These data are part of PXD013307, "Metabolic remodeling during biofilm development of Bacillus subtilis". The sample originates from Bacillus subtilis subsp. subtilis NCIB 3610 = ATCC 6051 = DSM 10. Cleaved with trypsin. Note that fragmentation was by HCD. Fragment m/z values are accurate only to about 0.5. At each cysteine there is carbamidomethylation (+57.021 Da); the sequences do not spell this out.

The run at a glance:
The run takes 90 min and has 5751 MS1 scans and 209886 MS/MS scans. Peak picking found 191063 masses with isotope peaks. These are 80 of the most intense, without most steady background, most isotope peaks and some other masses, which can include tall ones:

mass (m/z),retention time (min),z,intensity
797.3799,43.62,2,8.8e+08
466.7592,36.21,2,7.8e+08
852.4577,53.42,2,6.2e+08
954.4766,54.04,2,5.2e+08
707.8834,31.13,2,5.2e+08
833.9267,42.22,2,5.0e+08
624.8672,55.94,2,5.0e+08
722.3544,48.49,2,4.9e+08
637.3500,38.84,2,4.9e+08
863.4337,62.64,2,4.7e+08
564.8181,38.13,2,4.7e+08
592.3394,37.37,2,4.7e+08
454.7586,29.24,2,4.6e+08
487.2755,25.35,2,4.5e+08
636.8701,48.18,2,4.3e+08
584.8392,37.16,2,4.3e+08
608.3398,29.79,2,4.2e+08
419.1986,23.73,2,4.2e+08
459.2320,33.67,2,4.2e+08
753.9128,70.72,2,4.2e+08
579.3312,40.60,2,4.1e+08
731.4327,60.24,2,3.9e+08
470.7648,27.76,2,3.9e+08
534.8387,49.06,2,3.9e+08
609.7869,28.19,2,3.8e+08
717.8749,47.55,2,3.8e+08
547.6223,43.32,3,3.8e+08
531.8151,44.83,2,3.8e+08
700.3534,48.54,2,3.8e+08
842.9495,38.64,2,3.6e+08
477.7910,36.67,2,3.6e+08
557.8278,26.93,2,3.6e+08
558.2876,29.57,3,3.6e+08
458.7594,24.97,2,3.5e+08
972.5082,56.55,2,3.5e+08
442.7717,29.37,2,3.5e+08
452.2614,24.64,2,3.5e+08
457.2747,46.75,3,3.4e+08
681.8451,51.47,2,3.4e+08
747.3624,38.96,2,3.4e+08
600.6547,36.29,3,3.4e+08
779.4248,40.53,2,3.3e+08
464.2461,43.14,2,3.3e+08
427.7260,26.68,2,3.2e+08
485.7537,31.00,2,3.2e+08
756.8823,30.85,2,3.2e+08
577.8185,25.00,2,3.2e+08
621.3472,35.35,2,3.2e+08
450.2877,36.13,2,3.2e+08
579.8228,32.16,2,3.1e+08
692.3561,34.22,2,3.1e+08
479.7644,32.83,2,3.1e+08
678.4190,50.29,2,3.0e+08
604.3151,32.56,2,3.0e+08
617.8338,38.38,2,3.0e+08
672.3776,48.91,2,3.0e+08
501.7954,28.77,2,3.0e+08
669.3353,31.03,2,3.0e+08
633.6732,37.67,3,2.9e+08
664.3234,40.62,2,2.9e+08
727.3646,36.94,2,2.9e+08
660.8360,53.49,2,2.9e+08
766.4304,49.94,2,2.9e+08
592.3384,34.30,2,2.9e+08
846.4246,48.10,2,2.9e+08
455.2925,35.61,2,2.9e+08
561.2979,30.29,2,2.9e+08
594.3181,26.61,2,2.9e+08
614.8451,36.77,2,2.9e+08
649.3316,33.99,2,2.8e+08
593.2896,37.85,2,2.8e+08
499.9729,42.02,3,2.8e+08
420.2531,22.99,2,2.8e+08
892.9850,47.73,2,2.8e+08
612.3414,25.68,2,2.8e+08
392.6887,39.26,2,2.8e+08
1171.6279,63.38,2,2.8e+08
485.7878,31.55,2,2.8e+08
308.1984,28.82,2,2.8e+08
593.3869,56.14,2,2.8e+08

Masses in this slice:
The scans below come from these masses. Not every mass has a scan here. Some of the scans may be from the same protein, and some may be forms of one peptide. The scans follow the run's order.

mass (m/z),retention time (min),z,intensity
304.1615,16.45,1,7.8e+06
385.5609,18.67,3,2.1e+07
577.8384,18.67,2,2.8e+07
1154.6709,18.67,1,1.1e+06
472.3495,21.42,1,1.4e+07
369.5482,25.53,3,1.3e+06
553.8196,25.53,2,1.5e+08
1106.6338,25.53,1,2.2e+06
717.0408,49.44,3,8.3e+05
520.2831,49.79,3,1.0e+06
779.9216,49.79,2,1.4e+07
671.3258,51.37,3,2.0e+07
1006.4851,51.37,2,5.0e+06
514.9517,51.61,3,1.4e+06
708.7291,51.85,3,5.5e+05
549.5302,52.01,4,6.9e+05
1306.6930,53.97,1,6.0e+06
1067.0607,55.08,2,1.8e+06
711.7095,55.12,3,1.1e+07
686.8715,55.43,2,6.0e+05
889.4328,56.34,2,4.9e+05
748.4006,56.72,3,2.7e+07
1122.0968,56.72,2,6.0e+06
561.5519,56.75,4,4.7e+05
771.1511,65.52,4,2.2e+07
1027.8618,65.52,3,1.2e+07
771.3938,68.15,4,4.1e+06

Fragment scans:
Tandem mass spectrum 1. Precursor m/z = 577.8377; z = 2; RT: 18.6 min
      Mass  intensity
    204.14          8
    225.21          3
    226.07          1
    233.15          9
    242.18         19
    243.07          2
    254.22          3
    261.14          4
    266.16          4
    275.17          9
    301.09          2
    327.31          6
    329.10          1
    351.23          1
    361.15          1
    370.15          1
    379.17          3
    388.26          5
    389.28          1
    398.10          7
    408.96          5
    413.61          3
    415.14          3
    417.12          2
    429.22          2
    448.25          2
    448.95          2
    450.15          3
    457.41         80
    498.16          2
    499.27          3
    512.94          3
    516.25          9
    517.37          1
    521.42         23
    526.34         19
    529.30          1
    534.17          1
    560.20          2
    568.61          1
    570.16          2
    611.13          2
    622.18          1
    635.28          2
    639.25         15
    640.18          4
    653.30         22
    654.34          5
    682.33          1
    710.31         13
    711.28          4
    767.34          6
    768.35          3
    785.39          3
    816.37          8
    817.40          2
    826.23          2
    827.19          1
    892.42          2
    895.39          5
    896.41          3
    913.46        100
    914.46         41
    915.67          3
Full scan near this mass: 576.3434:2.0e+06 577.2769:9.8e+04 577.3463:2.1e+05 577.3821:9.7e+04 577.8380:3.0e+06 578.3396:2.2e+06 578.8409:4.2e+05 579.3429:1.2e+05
Fragment assignments: {"y2": 204.14, "b2-NH3": 225.21, "b2": 242.18, "y3": 275.17, "y6^2": 327.31, "y4": 388.26, "y4 iso1": 389.28, "y8^2": 457.41, "y5-NH3": 499.27, "y5": 516.25, "y5 iso1": 517.37, "y9^2": 521.42, "b5": 639.25, "b5 iso1": 640.18, "y6": 653.30, "y6 iso1": 654.34, "b6": 767.34, "b6 iso1": 768.35, "y7": 816.37, "y7 iso1": 817.40, "y8-H2O": 895.39, "y8": 913.46, "y8 iso1": 914.46}
Top hit: IKPYHQIAGK
Assignment confidence: 99%

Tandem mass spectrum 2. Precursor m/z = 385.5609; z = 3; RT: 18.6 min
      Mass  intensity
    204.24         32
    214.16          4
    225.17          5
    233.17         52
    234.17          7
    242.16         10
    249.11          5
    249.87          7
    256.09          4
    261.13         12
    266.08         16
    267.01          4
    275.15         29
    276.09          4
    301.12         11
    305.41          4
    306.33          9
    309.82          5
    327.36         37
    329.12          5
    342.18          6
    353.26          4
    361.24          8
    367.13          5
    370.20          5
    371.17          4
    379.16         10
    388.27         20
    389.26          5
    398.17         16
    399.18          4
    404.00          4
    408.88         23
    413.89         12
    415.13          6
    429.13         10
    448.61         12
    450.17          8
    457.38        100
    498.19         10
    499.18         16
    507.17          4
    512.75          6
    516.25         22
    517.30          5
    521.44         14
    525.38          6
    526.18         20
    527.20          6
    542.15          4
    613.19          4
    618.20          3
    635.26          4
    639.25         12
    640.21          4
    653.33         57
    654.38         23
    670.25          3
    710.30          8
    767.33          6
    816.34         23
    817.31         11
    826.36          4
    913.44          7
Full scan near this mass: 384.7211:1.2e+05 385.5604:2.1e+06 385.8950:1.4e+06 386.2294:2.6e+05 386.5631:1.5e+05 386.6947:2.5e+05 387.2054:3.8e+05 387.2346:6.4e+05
Same neutral mass as scan 1, at another charge and at about the same time. The peaks in common include that scan's y4, y5, y6, y6^2, y7, y8, y8^2 and y9^2.
Fragment assignments: {"y2": 204.24, "a2": 214.16, "b2-NH3": 225.17, "b2": 242.16, "y3": 275.15, "y6^2": 327.36, "y4-H2O": 370.20, "y4": 388.27, "y4 iso1": 389.26, "y7^2": 408.88, "y8^2": 457.38, "y5": 516.25, "y5 iso1": 517.30, "y9^2": 521.44, "b5": 639.25, "b5 iso1": 640.21, "y6": 653.33, "y6 iso1": 654.38, "b6": 767.33, "y7": 816.34, "y7 iso1": 817.31, "y8": 913.44}
Top hit: IKPYHQIAGK
Assignment confidence: 99%

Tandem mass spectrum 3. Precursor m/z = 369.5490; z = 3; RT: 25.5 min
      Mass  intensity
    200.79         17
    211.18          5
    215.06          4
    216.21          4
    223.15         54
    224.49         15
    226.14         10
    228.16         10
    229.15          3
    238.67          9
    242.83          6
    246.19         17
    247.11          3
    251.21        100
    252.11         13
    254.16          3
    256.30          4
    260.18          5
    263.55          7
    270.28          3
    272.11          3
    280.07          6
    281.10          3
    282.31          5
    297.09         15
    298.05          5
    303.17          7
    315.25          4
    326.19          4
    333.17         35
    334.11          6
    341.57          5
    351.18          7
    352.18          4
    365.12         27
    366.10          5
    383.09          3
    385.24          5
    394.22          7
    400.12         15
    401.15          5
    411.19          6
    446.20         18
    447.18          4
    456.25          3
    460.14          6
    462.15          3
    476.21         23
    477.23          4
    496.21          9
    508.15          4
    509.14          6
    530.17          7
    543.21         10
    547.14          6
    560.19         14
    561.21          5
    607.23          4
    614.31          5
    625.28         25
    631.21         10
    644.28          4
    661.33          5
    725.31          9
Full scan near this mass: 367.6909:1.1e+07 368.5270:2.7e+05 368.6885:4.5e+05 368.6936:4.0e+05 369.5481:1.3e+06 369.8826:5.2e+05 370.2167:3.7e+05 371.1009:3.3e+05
Fragment assignments: {"a2": 223.15, "y2-H2O": 228.16, "b4^2": 238.67, "y2": 246.19, "b2": 251.21, "y3": 333.17, "y4": 446.20, "y4 iso1": 447.18, "b4": 476.21, "b4 iso1": 477.23, "y5": 560.19, "y5 iso1": 561.21, "y6": 631.21, "b6": 661.33}
Top hit: HIPQANISVK
Assignment confidence: 99%

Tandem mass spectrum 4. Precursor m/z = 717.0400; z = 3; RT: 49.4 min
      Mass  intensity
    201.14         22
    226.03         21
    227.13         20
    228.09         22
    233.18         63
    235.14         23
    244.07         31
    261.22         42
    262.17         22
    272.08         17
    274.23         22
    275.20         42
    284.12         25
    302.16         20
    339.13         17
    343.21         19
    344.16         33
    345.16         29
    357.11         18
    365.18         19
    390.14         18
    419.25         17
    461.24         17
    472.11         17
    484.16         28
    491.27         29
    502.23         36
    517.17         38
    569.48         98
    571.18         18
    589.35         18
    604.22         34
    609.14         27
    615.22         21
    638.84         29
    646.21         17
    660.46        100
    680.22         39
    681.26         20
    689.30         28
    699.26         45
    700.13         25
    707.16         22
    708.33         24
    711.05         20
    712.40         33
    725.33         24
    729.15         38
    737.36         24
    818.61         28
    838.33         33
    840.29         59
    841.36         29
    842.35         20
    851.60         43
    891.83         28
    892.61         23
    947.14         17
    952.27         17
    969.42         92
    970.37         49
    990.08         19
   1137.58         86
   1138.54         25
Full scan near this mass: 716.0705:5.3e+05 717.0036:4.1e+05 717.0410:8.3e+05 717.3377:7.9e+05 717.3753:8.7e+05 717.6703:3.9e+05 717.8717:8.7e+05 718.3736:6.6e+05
Fragment assignments: {"y2-NH3": 201.14, "y3": 365.18, "y14^3": 517.17, "y10^2": 569.48, "y5": 609.14, "y18^3": 660.46, "b14^2": 707.16, "prec-H2O^3": 711.05, "y6": 737.36, "y15^2": 818.61, "y7": 838.33, "y16^2": 891.83, "y8": 969.42, "y8 iso1": 970.37, "y18^2": 990.08, "y10": 1137.58, "y10 iso1": 1138.54}
Top hit: GLPVM(ox)SAINLPAMTKDEFAK
Assignment confidence: 90%

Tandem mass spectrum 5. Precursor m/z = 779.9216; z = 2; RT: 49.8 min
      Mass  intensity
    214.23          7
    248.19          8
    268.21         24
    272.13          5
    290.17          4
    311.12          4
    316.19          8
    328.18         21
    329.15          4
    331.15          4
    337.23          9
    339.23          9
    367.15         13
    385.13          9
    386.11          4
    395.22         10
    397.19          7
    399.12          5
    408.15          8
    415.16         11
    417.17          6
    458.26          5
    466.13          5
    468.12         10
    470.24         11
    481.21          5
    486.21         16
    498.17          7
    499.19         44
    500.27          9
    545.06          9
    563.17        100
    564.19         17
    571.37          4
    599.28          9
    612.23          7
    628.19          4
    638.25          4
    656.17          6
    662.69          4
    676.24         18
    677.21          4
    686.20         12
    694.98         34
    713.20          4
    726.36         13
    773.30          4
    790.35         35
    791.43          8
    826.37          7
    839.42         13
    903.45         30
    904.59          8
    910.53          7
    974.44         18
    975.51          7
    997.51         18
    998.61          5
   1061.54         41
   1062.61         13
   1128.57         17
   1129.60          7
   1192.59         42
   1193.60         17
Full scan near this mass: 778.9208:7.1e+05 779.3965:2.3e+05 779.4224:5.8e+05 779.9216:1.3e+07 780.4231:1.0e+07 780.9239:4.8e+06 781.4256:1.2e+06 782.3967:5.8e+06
Fragment assignments: {"y2": 248.19, "b3": 268.21, "a4": 339.23, "b4": 367.15, "y3": 395.22, "y4": 466.13, "a5": 470.24, "b5-NH3": 481.21, "b5": 498.17, "y5": 563.17, "y5 iso1": 564.19, "b7-H2O": 638.25, "b7": 656.17, "y6": 676.24, "y6 iso1": 677.21, "y13^2": 694.98, "y7-NH3": 773.30, "y7": 790.35, "y7 iso1": 791.43, "y8": 903.45, "y8 iso1": 904.59, "y9": 974.44, "y9 iso1": 975.51, "y10": 1061.54, "y10 iso1": 1062.61, "y11": 1192.59, "y11 iso1": 1193.60}
Top hit: GLPVMSAINLPAM(ox)TK
Assignment confidence: 99%

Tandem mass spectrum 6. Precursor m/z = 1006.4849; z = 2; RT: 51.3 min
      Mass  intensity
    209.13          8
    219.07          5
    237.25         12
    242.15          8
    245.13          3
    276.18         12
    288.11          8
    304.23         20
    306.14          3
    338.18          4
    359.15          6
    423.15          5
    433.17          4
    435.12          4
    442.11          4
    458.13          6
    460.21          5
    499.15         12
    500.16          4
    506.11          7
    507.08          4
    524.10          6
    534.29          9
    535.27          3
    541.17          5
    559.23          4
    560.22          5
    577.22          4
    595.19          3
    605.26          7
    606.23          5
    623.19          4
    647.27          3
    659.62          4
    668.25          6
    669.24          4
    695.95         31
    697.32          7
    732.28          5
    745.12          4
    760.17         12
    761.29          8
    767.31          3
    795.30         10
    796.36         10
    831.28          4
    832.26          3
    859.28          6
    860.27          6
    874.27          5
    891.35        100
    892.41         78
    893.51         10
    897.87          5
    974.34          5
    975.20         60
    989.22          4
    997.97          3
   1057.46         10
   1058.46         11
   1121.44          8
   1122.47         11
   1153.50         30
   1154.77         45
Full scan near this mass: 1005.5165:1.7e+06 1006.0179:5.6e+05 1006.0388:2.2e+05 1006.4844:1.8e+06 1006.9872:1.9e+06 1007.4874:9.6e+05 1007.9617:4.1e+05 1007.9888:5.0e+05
Fragment assignments: {"b2": 219.07, "b3": 276.18, "y2": 304.23, "b4": 423.15, "y3": 433.17, "b5-H2O": 506.11, "b5": 524.10, "y4": 534.29, "y4 iso1": 535.27, "a6": 595.19, "b6-H2O": 605.26, "b6": 623.19, "y5": 647.27, "a7": 732.28, "b7": 760.17, "y13^2": 795.30, "b8": 859.28, "y7": 891.35, "b10": 1121.44, "y9": 1153.50}
Top hit: AFGM(ox)TVHVFDPFLTEER
Assignment confidence: 99%

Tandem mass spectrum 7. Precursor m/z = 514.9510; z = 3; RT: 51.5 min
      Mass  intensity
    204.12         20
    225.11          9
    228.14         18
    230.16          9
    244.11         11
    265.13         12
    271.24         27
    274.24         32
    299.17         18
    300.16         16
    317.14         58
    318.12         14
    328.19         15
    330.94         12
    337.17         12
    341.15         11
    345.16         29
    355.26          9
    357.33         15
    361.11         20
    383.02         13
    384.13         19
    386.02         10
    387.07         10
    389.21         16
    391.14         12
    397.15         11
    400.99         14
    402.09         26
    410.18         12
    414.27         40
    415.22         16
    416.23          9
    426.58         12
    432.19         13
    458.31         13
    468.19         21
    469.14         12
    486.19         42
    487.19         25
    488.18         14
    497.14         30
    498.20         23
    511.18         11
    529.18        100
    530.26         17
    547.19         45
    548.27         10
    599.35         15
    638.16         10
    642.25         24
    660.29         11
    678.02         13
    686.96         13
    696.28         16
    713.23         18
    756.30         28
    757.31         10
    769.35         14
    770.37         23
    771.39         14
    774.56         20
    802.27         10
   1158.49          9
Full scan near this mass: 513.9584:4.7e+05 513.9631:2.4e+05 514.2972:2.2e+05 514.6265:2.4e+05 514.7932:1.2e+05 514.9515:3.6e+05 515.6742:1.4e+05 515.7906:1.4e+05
Relative to scan 5, the neutral mass is about 16.00 Da lighter. Shifted by that mass, divided by the ion's charge: scan 5's y5 to 547.19, y6 to 660.29, y13^2 to 686.96.
Fragment assignments: {"y2-H2O": 230.16, "y5^2": 274.24, "y3-H2O": 361.11, "y4-H2O": 432.19, "y5-H2O": 529.18, "y5-H2O iso1": 530.26, "y5": 547.19, "y5 iso1": 548.27, "y6": 660.29, "y13^2": 686.96, "b8": 769.35}
Top hit: GLPVMSAINLPAMTK
Assignment confidence: 90%

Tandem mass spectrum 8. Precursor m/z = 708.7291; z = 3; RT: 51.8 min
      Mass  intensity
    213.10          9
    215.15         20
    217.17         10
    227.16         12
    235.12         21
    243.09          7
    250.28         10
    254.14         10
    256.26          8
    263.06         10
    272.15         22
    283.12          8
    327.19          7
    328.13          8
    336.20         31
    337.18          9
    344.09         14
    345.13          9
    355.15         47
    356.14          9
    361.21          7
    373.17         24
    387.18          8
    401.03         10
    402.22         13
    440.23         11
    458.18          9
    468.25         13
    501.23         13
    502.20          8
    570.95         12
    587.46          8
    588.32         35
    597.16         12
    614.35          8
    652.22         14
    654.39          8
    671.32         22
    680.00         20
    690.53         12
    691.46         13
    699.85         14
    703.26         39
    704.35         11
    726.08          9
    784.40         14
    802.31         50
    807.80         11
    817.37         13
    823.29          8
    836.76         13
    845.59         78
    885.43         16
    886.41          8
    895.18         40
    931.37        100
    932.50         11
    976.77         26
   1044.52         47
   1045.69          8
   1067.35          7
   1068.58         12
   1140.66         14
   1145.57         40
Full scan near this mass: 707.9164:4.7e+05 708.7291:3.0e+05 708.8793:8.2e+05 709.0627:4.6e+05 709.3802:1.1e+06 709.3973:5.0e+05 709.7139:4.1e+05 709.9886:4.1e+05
Fragment assignments: {"y3-H2O": 327.19, "y3-NH3": 328.13, "b3 or y7^2": 336.20, "y3": 345.13, "y4": 402.22, "y5": 501.23, "y11^2": 570.95, "y6": 614.35, "y12^2": 652.22, "y7-NH3": 654.39, "y7": 671.32, "y13-H2O^2": 699.85, "y8": 784.40, "y15^2": 817.37, "y16^2": 845.59, "y9": 885.43, "y9 iso1": 886.41, "y17^2": 895.18, "y18^2": 976.77, "y11": 1140.66}
Top hit: TAYVGSELYGK(but)TLGIVGLGR
Assignment confidence: 35%

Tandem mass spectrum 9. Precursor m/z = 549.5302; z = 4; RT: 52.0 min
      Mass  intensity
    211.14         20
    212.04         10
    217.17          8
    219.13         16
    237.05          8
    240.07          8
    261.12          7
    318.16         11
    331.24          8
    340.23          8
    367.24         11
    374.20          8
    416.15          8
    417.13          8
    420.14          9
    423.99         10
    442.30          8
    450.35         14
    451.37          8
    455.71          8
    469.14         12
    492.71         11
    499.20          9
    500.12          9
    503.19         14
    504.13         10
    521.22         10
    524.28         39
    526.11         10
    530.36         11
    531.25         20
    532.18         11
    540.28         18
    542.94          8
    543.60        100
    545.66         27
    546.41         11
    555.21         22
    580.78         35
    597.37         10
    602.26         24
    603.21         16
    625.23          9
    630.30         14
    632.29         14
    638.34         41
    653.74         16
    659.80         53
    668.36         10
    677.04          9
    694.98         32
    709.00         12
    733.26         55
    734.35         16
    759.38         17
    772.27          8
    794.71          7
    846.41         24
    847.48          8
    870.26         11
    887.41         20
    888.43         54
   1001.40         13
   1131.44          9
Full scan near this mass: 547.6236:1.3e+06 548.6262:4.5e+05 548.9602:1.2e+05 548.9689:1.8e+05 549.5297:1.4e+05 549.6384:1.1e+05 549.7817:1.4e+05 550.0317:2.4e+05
Fragment assignments: {"b2": 219.13, "y6^2": 367.24, "y3": 374.20, "y7^2": 423.99, "y4": 503.19, "y13^3": 530.36, "b11^2": 602.26, "y5": 632.29, "y17^3": 659.80, "y11^2": 677.04, "y6": 733.26, "y6 iso1": 734.35, "y13^2": 794.71, "y7": 846.41, "y7 iso1": 847.48}
Top hit: AFGMTVHVFDPFLTEERAK
Assignment confidence: 99%

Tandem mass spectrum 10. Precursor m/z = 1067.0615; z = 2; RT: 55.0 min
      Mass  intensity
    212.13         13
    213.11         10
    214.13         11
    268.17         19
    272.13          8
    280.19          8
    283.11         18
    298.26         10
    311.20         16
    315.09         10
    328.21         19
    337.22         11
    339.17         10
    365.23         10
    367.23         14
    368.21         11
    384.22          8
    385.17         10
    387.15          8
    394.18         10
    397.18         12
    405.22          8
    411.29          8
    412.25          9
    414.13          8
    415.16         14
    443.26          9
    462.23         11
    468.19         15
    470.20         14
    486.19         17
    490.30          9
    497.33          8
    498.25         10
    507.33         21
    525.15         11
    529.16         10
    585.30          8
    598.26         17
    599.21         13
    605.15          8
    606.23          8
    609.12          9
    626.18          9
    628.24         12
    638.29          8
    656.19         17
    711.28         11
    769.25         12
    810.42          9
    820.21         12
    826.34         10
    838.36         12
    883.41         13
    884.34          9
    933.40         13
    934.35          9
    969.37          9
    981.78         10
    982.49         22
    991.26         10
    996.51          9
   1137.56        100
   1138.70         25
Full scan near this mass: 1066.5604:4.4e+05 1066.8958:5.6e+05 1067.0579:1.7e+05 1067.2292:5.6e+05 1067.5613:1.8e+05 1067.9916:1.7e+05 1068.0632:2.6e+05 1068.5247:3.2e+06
Relative to scan 4, the neutral mass is about 15.99 Da lighter. The peaks in common include scan 4's y3, y5, y7, y8 and y10.
Fragment assignments: {"b3": 268.17, "a4": 339.17, "y3": 365.23, "b4": 367.23, "a5": 470.20, "b5": 498.25, "b6": 585.30, "y5": 609.12, "a7": 628.24, "b7-H2O": 638.29, "b7": 656.19, "b8": 769.25, "y7": 838.36, "b9": 883.41, "b9 iso1": 884.34, "y17^2": 933.40, "y8": 969.37, "b10": 996.51, "y10": 1137.56, "y10 iso1": 1138.70}
Top hit: GLPVMSAINLPAMTKDEFAK
Assignment confidence: 99%

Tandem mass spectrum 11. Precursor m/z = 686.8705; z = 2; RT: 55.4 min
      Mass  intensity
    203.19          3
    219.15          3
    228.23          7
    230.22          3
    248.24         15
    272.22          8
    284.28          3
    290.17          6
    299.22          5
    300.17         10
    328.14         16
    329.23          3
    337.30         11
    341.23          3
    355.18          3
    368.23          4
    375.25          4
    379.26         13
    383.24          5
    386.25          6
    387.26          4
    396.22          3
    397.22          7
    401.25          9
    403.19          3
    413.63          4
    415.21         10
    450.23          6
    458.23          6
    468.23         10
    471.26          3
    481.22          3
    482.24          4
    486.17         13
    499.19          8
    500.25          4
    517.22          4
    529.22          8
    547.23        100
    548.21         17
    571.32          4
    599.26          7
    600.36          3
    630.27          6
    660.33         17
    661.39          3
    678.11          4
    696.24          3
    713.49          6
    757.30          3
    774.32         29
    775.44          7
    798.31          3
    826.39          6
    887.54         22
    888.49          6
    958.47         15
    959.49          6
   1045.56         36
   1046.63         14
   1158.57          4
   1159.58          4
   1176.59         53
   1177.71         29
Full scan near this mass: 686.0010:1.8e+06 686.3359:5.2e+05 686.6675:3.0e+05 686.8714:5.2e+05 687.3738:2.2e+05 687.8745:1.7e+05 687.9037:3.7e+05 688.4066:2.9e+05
Compared with scan 7, the neutral mass is about 170.10 Da lighter. The peaks in common include that scan's y5 and y6. Shifted by that mass: scan 7's b8 to 599.26 (b6 here).
Fragment assignments: {"y2": 248.24, "a3": 300.17, "b3": 328.14, "y3": 379.26, "b4-H2O": 397.22, "b4": 415.21, "y4": 450.23, "a5": 458.23, "b5-H2O": 468.23, "b5": 486.17, "y5-H2O": 529.22, "y5": 547.23, "y5 iso1": 548.21, "a6": 571.32, "b6": 599.26, "b6 iso1": 600.36, "y6": 660.33, "y6 iso1": 661.39, "b7-NH3": 696.24, "y7-NH3": 757.30, "y7": 774.32, "y7 iso1": 775.44, "b8": 826.39, "y8": 887.54, "y8 iso1": 888.49, "y9": 958.47, "y9 iso1": 959.49, "y10": 1045.56, "y10 iso1": 1046.63, "y11-H2O": 1158.57, "y11-NH3": 1159.58, "y11": 1176.59, "y11 iso1": 1177.71}
Top hit: PVMSAINLPAMTK
Assignment confidence: 99%

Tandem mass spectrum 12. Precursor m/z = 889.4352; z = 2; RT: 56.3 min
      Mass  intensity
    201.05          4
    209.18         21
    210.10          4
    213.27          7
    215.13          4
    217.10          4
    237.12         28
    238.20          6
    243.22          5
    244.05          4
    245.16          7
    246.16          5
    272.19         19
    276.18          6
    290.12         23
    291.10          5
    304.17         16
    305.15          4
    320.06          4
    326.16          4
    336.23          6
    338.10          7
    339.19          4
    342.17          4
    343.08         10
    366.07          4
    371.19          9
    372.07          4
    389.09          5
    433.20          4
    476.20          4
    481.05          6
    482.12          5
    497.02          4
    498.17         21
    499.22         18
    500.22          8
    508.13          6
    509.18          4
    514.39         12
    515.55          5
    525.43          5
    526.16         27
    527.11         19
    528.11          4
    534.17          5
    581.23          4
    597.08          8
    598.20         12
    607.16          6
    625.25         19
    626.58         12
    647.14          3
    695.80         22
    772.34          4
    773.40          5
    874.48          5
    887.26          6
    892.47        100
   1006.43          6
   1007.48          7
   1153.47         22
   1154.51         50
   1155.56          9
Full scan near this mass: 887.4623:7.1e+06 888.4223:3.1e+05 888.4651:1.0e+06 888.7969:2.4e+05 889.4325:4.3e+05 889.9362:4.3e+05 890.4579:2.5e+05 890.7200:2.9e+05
Compared with scan 6, this peptide measures about 234.10 Da lighter. Recurring here: that scan's y2, y3, y4, y5 and y9. Shifted by that mass: that scan's b5 to 290.12 (b3 here), b6 to 389.09 (b4 here), b7 to 526.16 (b5 here), b8 to 625.25 (b6 here), b10 to 887.26 (b8 here).
Fragment assignments: {"b3-H2O": 272.19, "b3": 290.12, "y2": 304.17, "b4-H2O": 371.19, "b4": 389.09, "y3": 433.20, "a5": 498.17, "b5-H2O": 508.13, "b5": 526.16, "y4": 534.17, "b6-H2O": 607.16, "b6": 625.25, "y5": 647.14, "y11^2": 695.80, "b7": 772.34, "y7-NH3": 874.48, "b8": 887.26, "y8": 1006.43, "y9": 1153.47}
Top hit: GMTVHVFDPFLTEER
Assignment confidence: 99%

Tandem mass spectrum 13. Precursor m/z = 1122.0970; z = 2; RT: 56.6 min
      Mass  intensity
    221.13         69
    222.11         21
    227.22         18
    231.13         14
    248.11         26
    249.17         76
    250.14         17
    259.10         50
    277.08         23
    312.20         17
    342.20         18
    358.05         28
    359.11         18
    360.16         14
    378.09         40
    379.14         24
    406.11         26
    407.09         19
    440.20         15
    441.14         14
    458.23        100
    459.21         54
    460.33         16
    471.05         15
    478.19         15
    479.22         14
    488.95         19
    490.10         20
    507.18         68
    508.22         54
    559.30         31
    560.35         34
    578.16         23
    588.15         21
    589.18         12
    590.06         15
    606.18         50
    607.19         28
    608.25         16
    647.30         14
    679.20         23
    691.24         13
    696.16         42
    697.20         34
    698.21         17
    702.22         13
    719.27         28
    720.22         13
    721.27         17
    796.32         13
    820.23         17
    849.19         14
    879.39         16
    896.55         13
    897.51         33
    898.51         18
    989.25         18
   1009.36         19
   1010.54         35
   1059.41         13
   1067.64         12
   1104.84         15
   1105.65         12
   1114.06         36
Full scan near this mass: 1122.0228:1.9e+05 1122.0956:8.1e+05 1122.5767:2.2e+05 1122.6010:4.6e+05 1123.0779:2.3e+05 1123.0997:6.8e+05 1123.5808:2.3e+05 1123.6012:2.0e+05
Fragment assignments: {"a2": 221.13, "b2-H2O or y2-NH3": 231.13, "y2": 248.11, "b2": 249.17, "b3": 378.09, "y4-H2O": 440.20, "y4": 458.23, "b4": 507.18, "y5": 559.30, "a5": 578.16, "b5-H2O": 588.15, "b5": 606.18, "a6": 691.24, "y6": 696.16, "b6": 719.27, "b6 iso1": 720.22, "y8-NH3": 879.39, "y8": 896.55, "prec-NH3^2": 1114.06}
Top hit: TFEEVLESADIITVHTPLTK
Assignment confidence: 99%

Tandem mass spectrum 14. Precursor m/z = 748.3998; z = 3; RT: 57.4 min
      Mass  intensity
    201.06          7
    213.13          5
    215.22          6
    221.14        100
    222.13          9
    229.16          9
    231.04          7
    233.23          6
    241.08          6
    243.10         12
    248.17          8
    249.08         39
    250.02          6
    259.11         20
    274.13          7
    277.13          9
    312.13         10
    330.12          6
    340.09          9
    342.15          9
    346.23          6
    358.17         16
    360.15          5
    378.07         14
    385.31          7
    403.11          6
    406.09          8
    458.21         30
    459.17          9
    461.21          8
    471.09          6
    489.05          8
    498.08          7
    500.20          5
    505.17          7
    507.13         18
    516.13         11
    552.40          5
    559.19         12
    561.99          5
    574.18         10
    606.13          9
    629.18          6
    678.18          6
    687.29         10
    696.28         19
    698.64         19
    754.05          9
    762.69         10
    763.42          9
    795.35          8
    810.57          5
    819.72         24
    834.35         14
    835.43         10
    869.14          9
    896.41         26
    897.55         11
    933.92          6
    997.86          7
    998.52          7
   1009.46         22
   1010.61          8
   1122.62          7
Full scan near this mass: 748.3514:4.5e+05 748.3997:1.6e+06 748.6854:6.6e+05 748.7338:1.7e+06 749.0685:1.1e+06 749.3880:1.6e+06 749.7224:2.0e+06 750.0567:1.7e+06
Same neutral mass as scan 13, in a different charge state. Shared peaks include that scan's b3, b4, b5, y2, y4, y5, y6 and y8.
Fragment assignments: {"a2": 221.14, "y2": 248.17, "b2": 249.08, "b3": 378.07, "y4": 458.21, "y4 iso1": 459.17, "b4-H2O": 489.05, "y9^2": 505.17, "b4": 507.13, "y5": 559.19, "y10^2": 561.99, "b5": 606.13, "y6": 696.28, "y13^2": 698.64, "y14-H2O^2": 754.05, "y14^2": 762.69, "y7": 795.35, "y15^2": 819.72, "y16^2": 869.14, "y8": 896.41, "y8 iso1": 897.55, "y18^2": 997.86, "y9": 1009.46, "y9 iso1": 1010.61, "y10": 1122.62}
Top hit: TFEEVLESADIITVHTPLTK
Assignment confidence: 99%

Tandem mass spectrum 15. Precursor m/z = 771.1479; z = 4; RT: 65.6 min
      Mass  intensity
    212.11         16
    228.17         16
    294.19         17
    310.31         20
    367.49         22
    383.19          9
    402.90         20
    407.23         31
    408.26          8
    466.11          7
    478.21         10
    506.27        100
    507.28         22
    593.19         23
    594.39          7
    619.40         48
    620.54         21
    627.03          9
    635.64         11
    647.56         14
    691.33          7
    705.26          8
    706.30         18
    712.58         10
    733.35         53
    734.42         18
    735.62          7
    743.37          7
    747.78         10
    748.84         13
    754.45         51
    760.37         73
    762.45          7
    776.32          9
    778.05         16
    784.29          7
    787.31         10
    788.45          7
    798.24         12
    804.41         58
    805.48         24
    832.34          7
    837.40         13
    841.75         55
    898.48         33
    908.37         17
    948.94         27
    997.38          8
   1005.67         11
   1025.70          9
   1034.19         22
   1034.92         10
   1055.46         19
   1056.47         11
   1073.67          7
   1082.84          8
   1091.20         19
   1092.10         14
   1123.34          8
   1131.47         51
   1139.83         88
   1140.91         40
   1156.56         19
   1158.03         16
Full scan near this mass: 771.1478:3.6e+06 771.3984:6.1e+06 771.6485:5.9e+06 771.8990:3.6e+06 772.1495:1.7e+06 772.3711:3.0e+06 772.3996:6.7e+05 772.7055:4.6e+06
Fragment assignments: {"b3": 294.19, "b6^2": 310.31, "b8^2": 402.90, "b4": 407.23, "b4 iso1": 408.26, "y4 or b5": 506.27, "y5": 593.19, "b6": 619.40, "b6 iso1": 620.54, "y11^2": 647.56, "y6": 706.30, "b7": 733.35, "b7 iso1": 734.42, "y21^3": 760.37, "y14^2": 798.24, "b8": 804.41, "b8 iso1": 805.48, "y15-H2O^2": 832.34, "y7": 837.40, "y15^2": 841.75, "y8": 908.37, "y17^2": 948.94, "y18^2": 1005.67, "y19^2": 1034.19, "y9": 1055.46, "y9 iso1": 1056.47, "y20^2": 1091.20, "b22^2": 1123.34, "y21^2": 1139.83, "y10": 1156.56}
Top hit: HGVIVINAPNGNTISTAEHTFAMISSLMR
Assignment confidence: 99%

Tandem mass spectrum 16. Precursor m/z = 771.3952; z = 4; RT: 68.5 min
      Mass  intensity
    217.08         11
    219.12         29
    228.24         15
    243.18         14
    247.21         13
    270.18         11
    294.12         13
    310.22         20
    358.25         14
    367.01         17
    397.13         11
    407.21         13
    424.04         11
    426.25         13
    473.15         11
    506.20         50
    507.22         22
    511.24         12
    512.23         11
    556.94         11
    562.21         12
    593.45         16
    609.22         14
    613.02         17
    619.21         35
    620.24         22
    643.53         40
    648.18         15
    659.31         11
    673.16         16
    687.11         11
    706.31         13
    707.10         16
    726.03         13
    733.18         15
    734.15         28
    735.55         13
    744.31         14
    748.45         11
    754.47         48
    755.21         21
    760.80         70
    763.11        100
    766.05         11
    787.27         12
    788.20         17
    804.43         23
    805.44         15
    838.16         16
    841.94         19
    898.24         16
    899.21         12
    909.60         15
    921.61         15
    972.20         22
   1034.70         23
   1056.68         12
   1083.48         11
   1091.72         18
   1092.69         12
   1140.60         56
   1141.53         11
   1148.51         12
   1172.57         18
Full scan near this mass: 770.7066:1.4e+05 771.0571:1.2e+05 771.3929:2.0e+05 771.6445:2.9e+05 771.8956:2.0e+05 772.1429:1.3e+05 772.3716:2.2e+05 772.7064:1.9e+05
Fragment assignments: {"b3": 294.12, "b6^2": 310.22, "b4": 407.21, "b5": 506.20, "b6": 619.21, "y6": 707.10, "b7": 733.18, "b15^2": 744.31, "y21-H2O^3": 754.47, "y21^3": 760.80, "b8": 804.43, "b8 iso1": 805.44, "y7": 838.16, "y15^2": 841.94, "y16^2": 898.24, "y19^2": 1034.70, "y20^2": 1091.72}
Top hit: HGVIVINAPNGNTISTAEHTFAMISSLMR(cit)
Assignment confidence: 30%

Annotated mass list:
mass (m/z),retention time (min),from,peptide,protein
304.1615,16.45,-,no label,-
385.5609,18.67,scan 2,IKPYHQIAGK,serA
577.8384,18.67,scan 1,IKPYHQIAGK,serA
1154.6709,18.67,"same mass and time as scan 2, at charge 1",IKPYHQIAGK,serA
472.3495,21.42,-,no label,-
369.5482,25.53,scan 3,HIPQANISVK,serA
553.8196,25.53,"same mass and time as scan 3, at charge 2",HIPQANISVK,serA
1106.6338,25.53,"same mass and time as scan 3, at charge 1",HIPQANISVK,serA
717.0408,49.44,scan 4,GLPVM(ox)SAINLPAMTKDEFAK,serA
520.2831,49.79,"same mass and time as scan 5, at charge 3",GLPVMSAINLPAM(ox)TK,serA
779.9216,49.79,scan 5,GLPVMSAINLPAM(ox)TK,serA
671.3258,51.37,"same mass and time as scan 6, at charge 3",AFGM(ox)TVHVFDPFLTEER,serA
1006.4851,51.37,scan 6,AFGM(ox)TVHVFDPFLTEER,serA
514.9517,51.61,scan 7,GLPVMSAINLPAMTK,serA
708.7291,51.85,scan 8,TAYVGSELYGK(but)TLGIVGLGR (only a guess),"serA, if the peptide is right"
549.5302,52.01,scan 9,AFGMTVHVFDPFLTEERAK,serA
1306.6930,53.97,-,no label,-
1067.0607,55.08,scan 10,GLPVMSAINLPAMTKDEFAK,serA
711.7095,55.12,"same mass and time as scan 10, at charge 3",GLPVMSAINLPAMTKDEFAK,serA
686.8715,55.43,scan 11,PVMSAINLPAMTK,serA
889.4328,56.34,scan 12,GMTVHVFDPFLTEER,serA
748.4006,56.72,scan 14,TFEEVLESADIITVHTPLTK,serA
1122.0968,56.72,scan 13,TFEEVLESADIITVHTPLTK,serA
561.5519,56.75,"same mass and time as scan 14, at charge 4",TFEEVLESADIITVHTPLTK,serA
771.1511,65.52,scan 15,HGVIVINAPNGNTISTAEHTFAMISSLMR,serA
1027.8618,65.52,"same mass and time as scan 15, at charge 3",HGVIVINAPNGNTISTAEHTFAMISSLMR,serA
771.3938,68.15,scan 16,HGVIVINAPNGNTISTAEHTFAMISSLMR(cit) (only a guess),"serA, if the peptide is right"

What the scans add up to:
- Scans 1, 2, 3, 4, 5, 6, 7, 9, 10, 11, 12, 13, 14 and 15: 10 peptides of D-3-phosphoglycerate dehydrogenase (serA, P35136). These scans cover residues 84-122, 159-177, 185-204 and 302-331 of its 525 residues. Scans 8 and 16 may belong here too.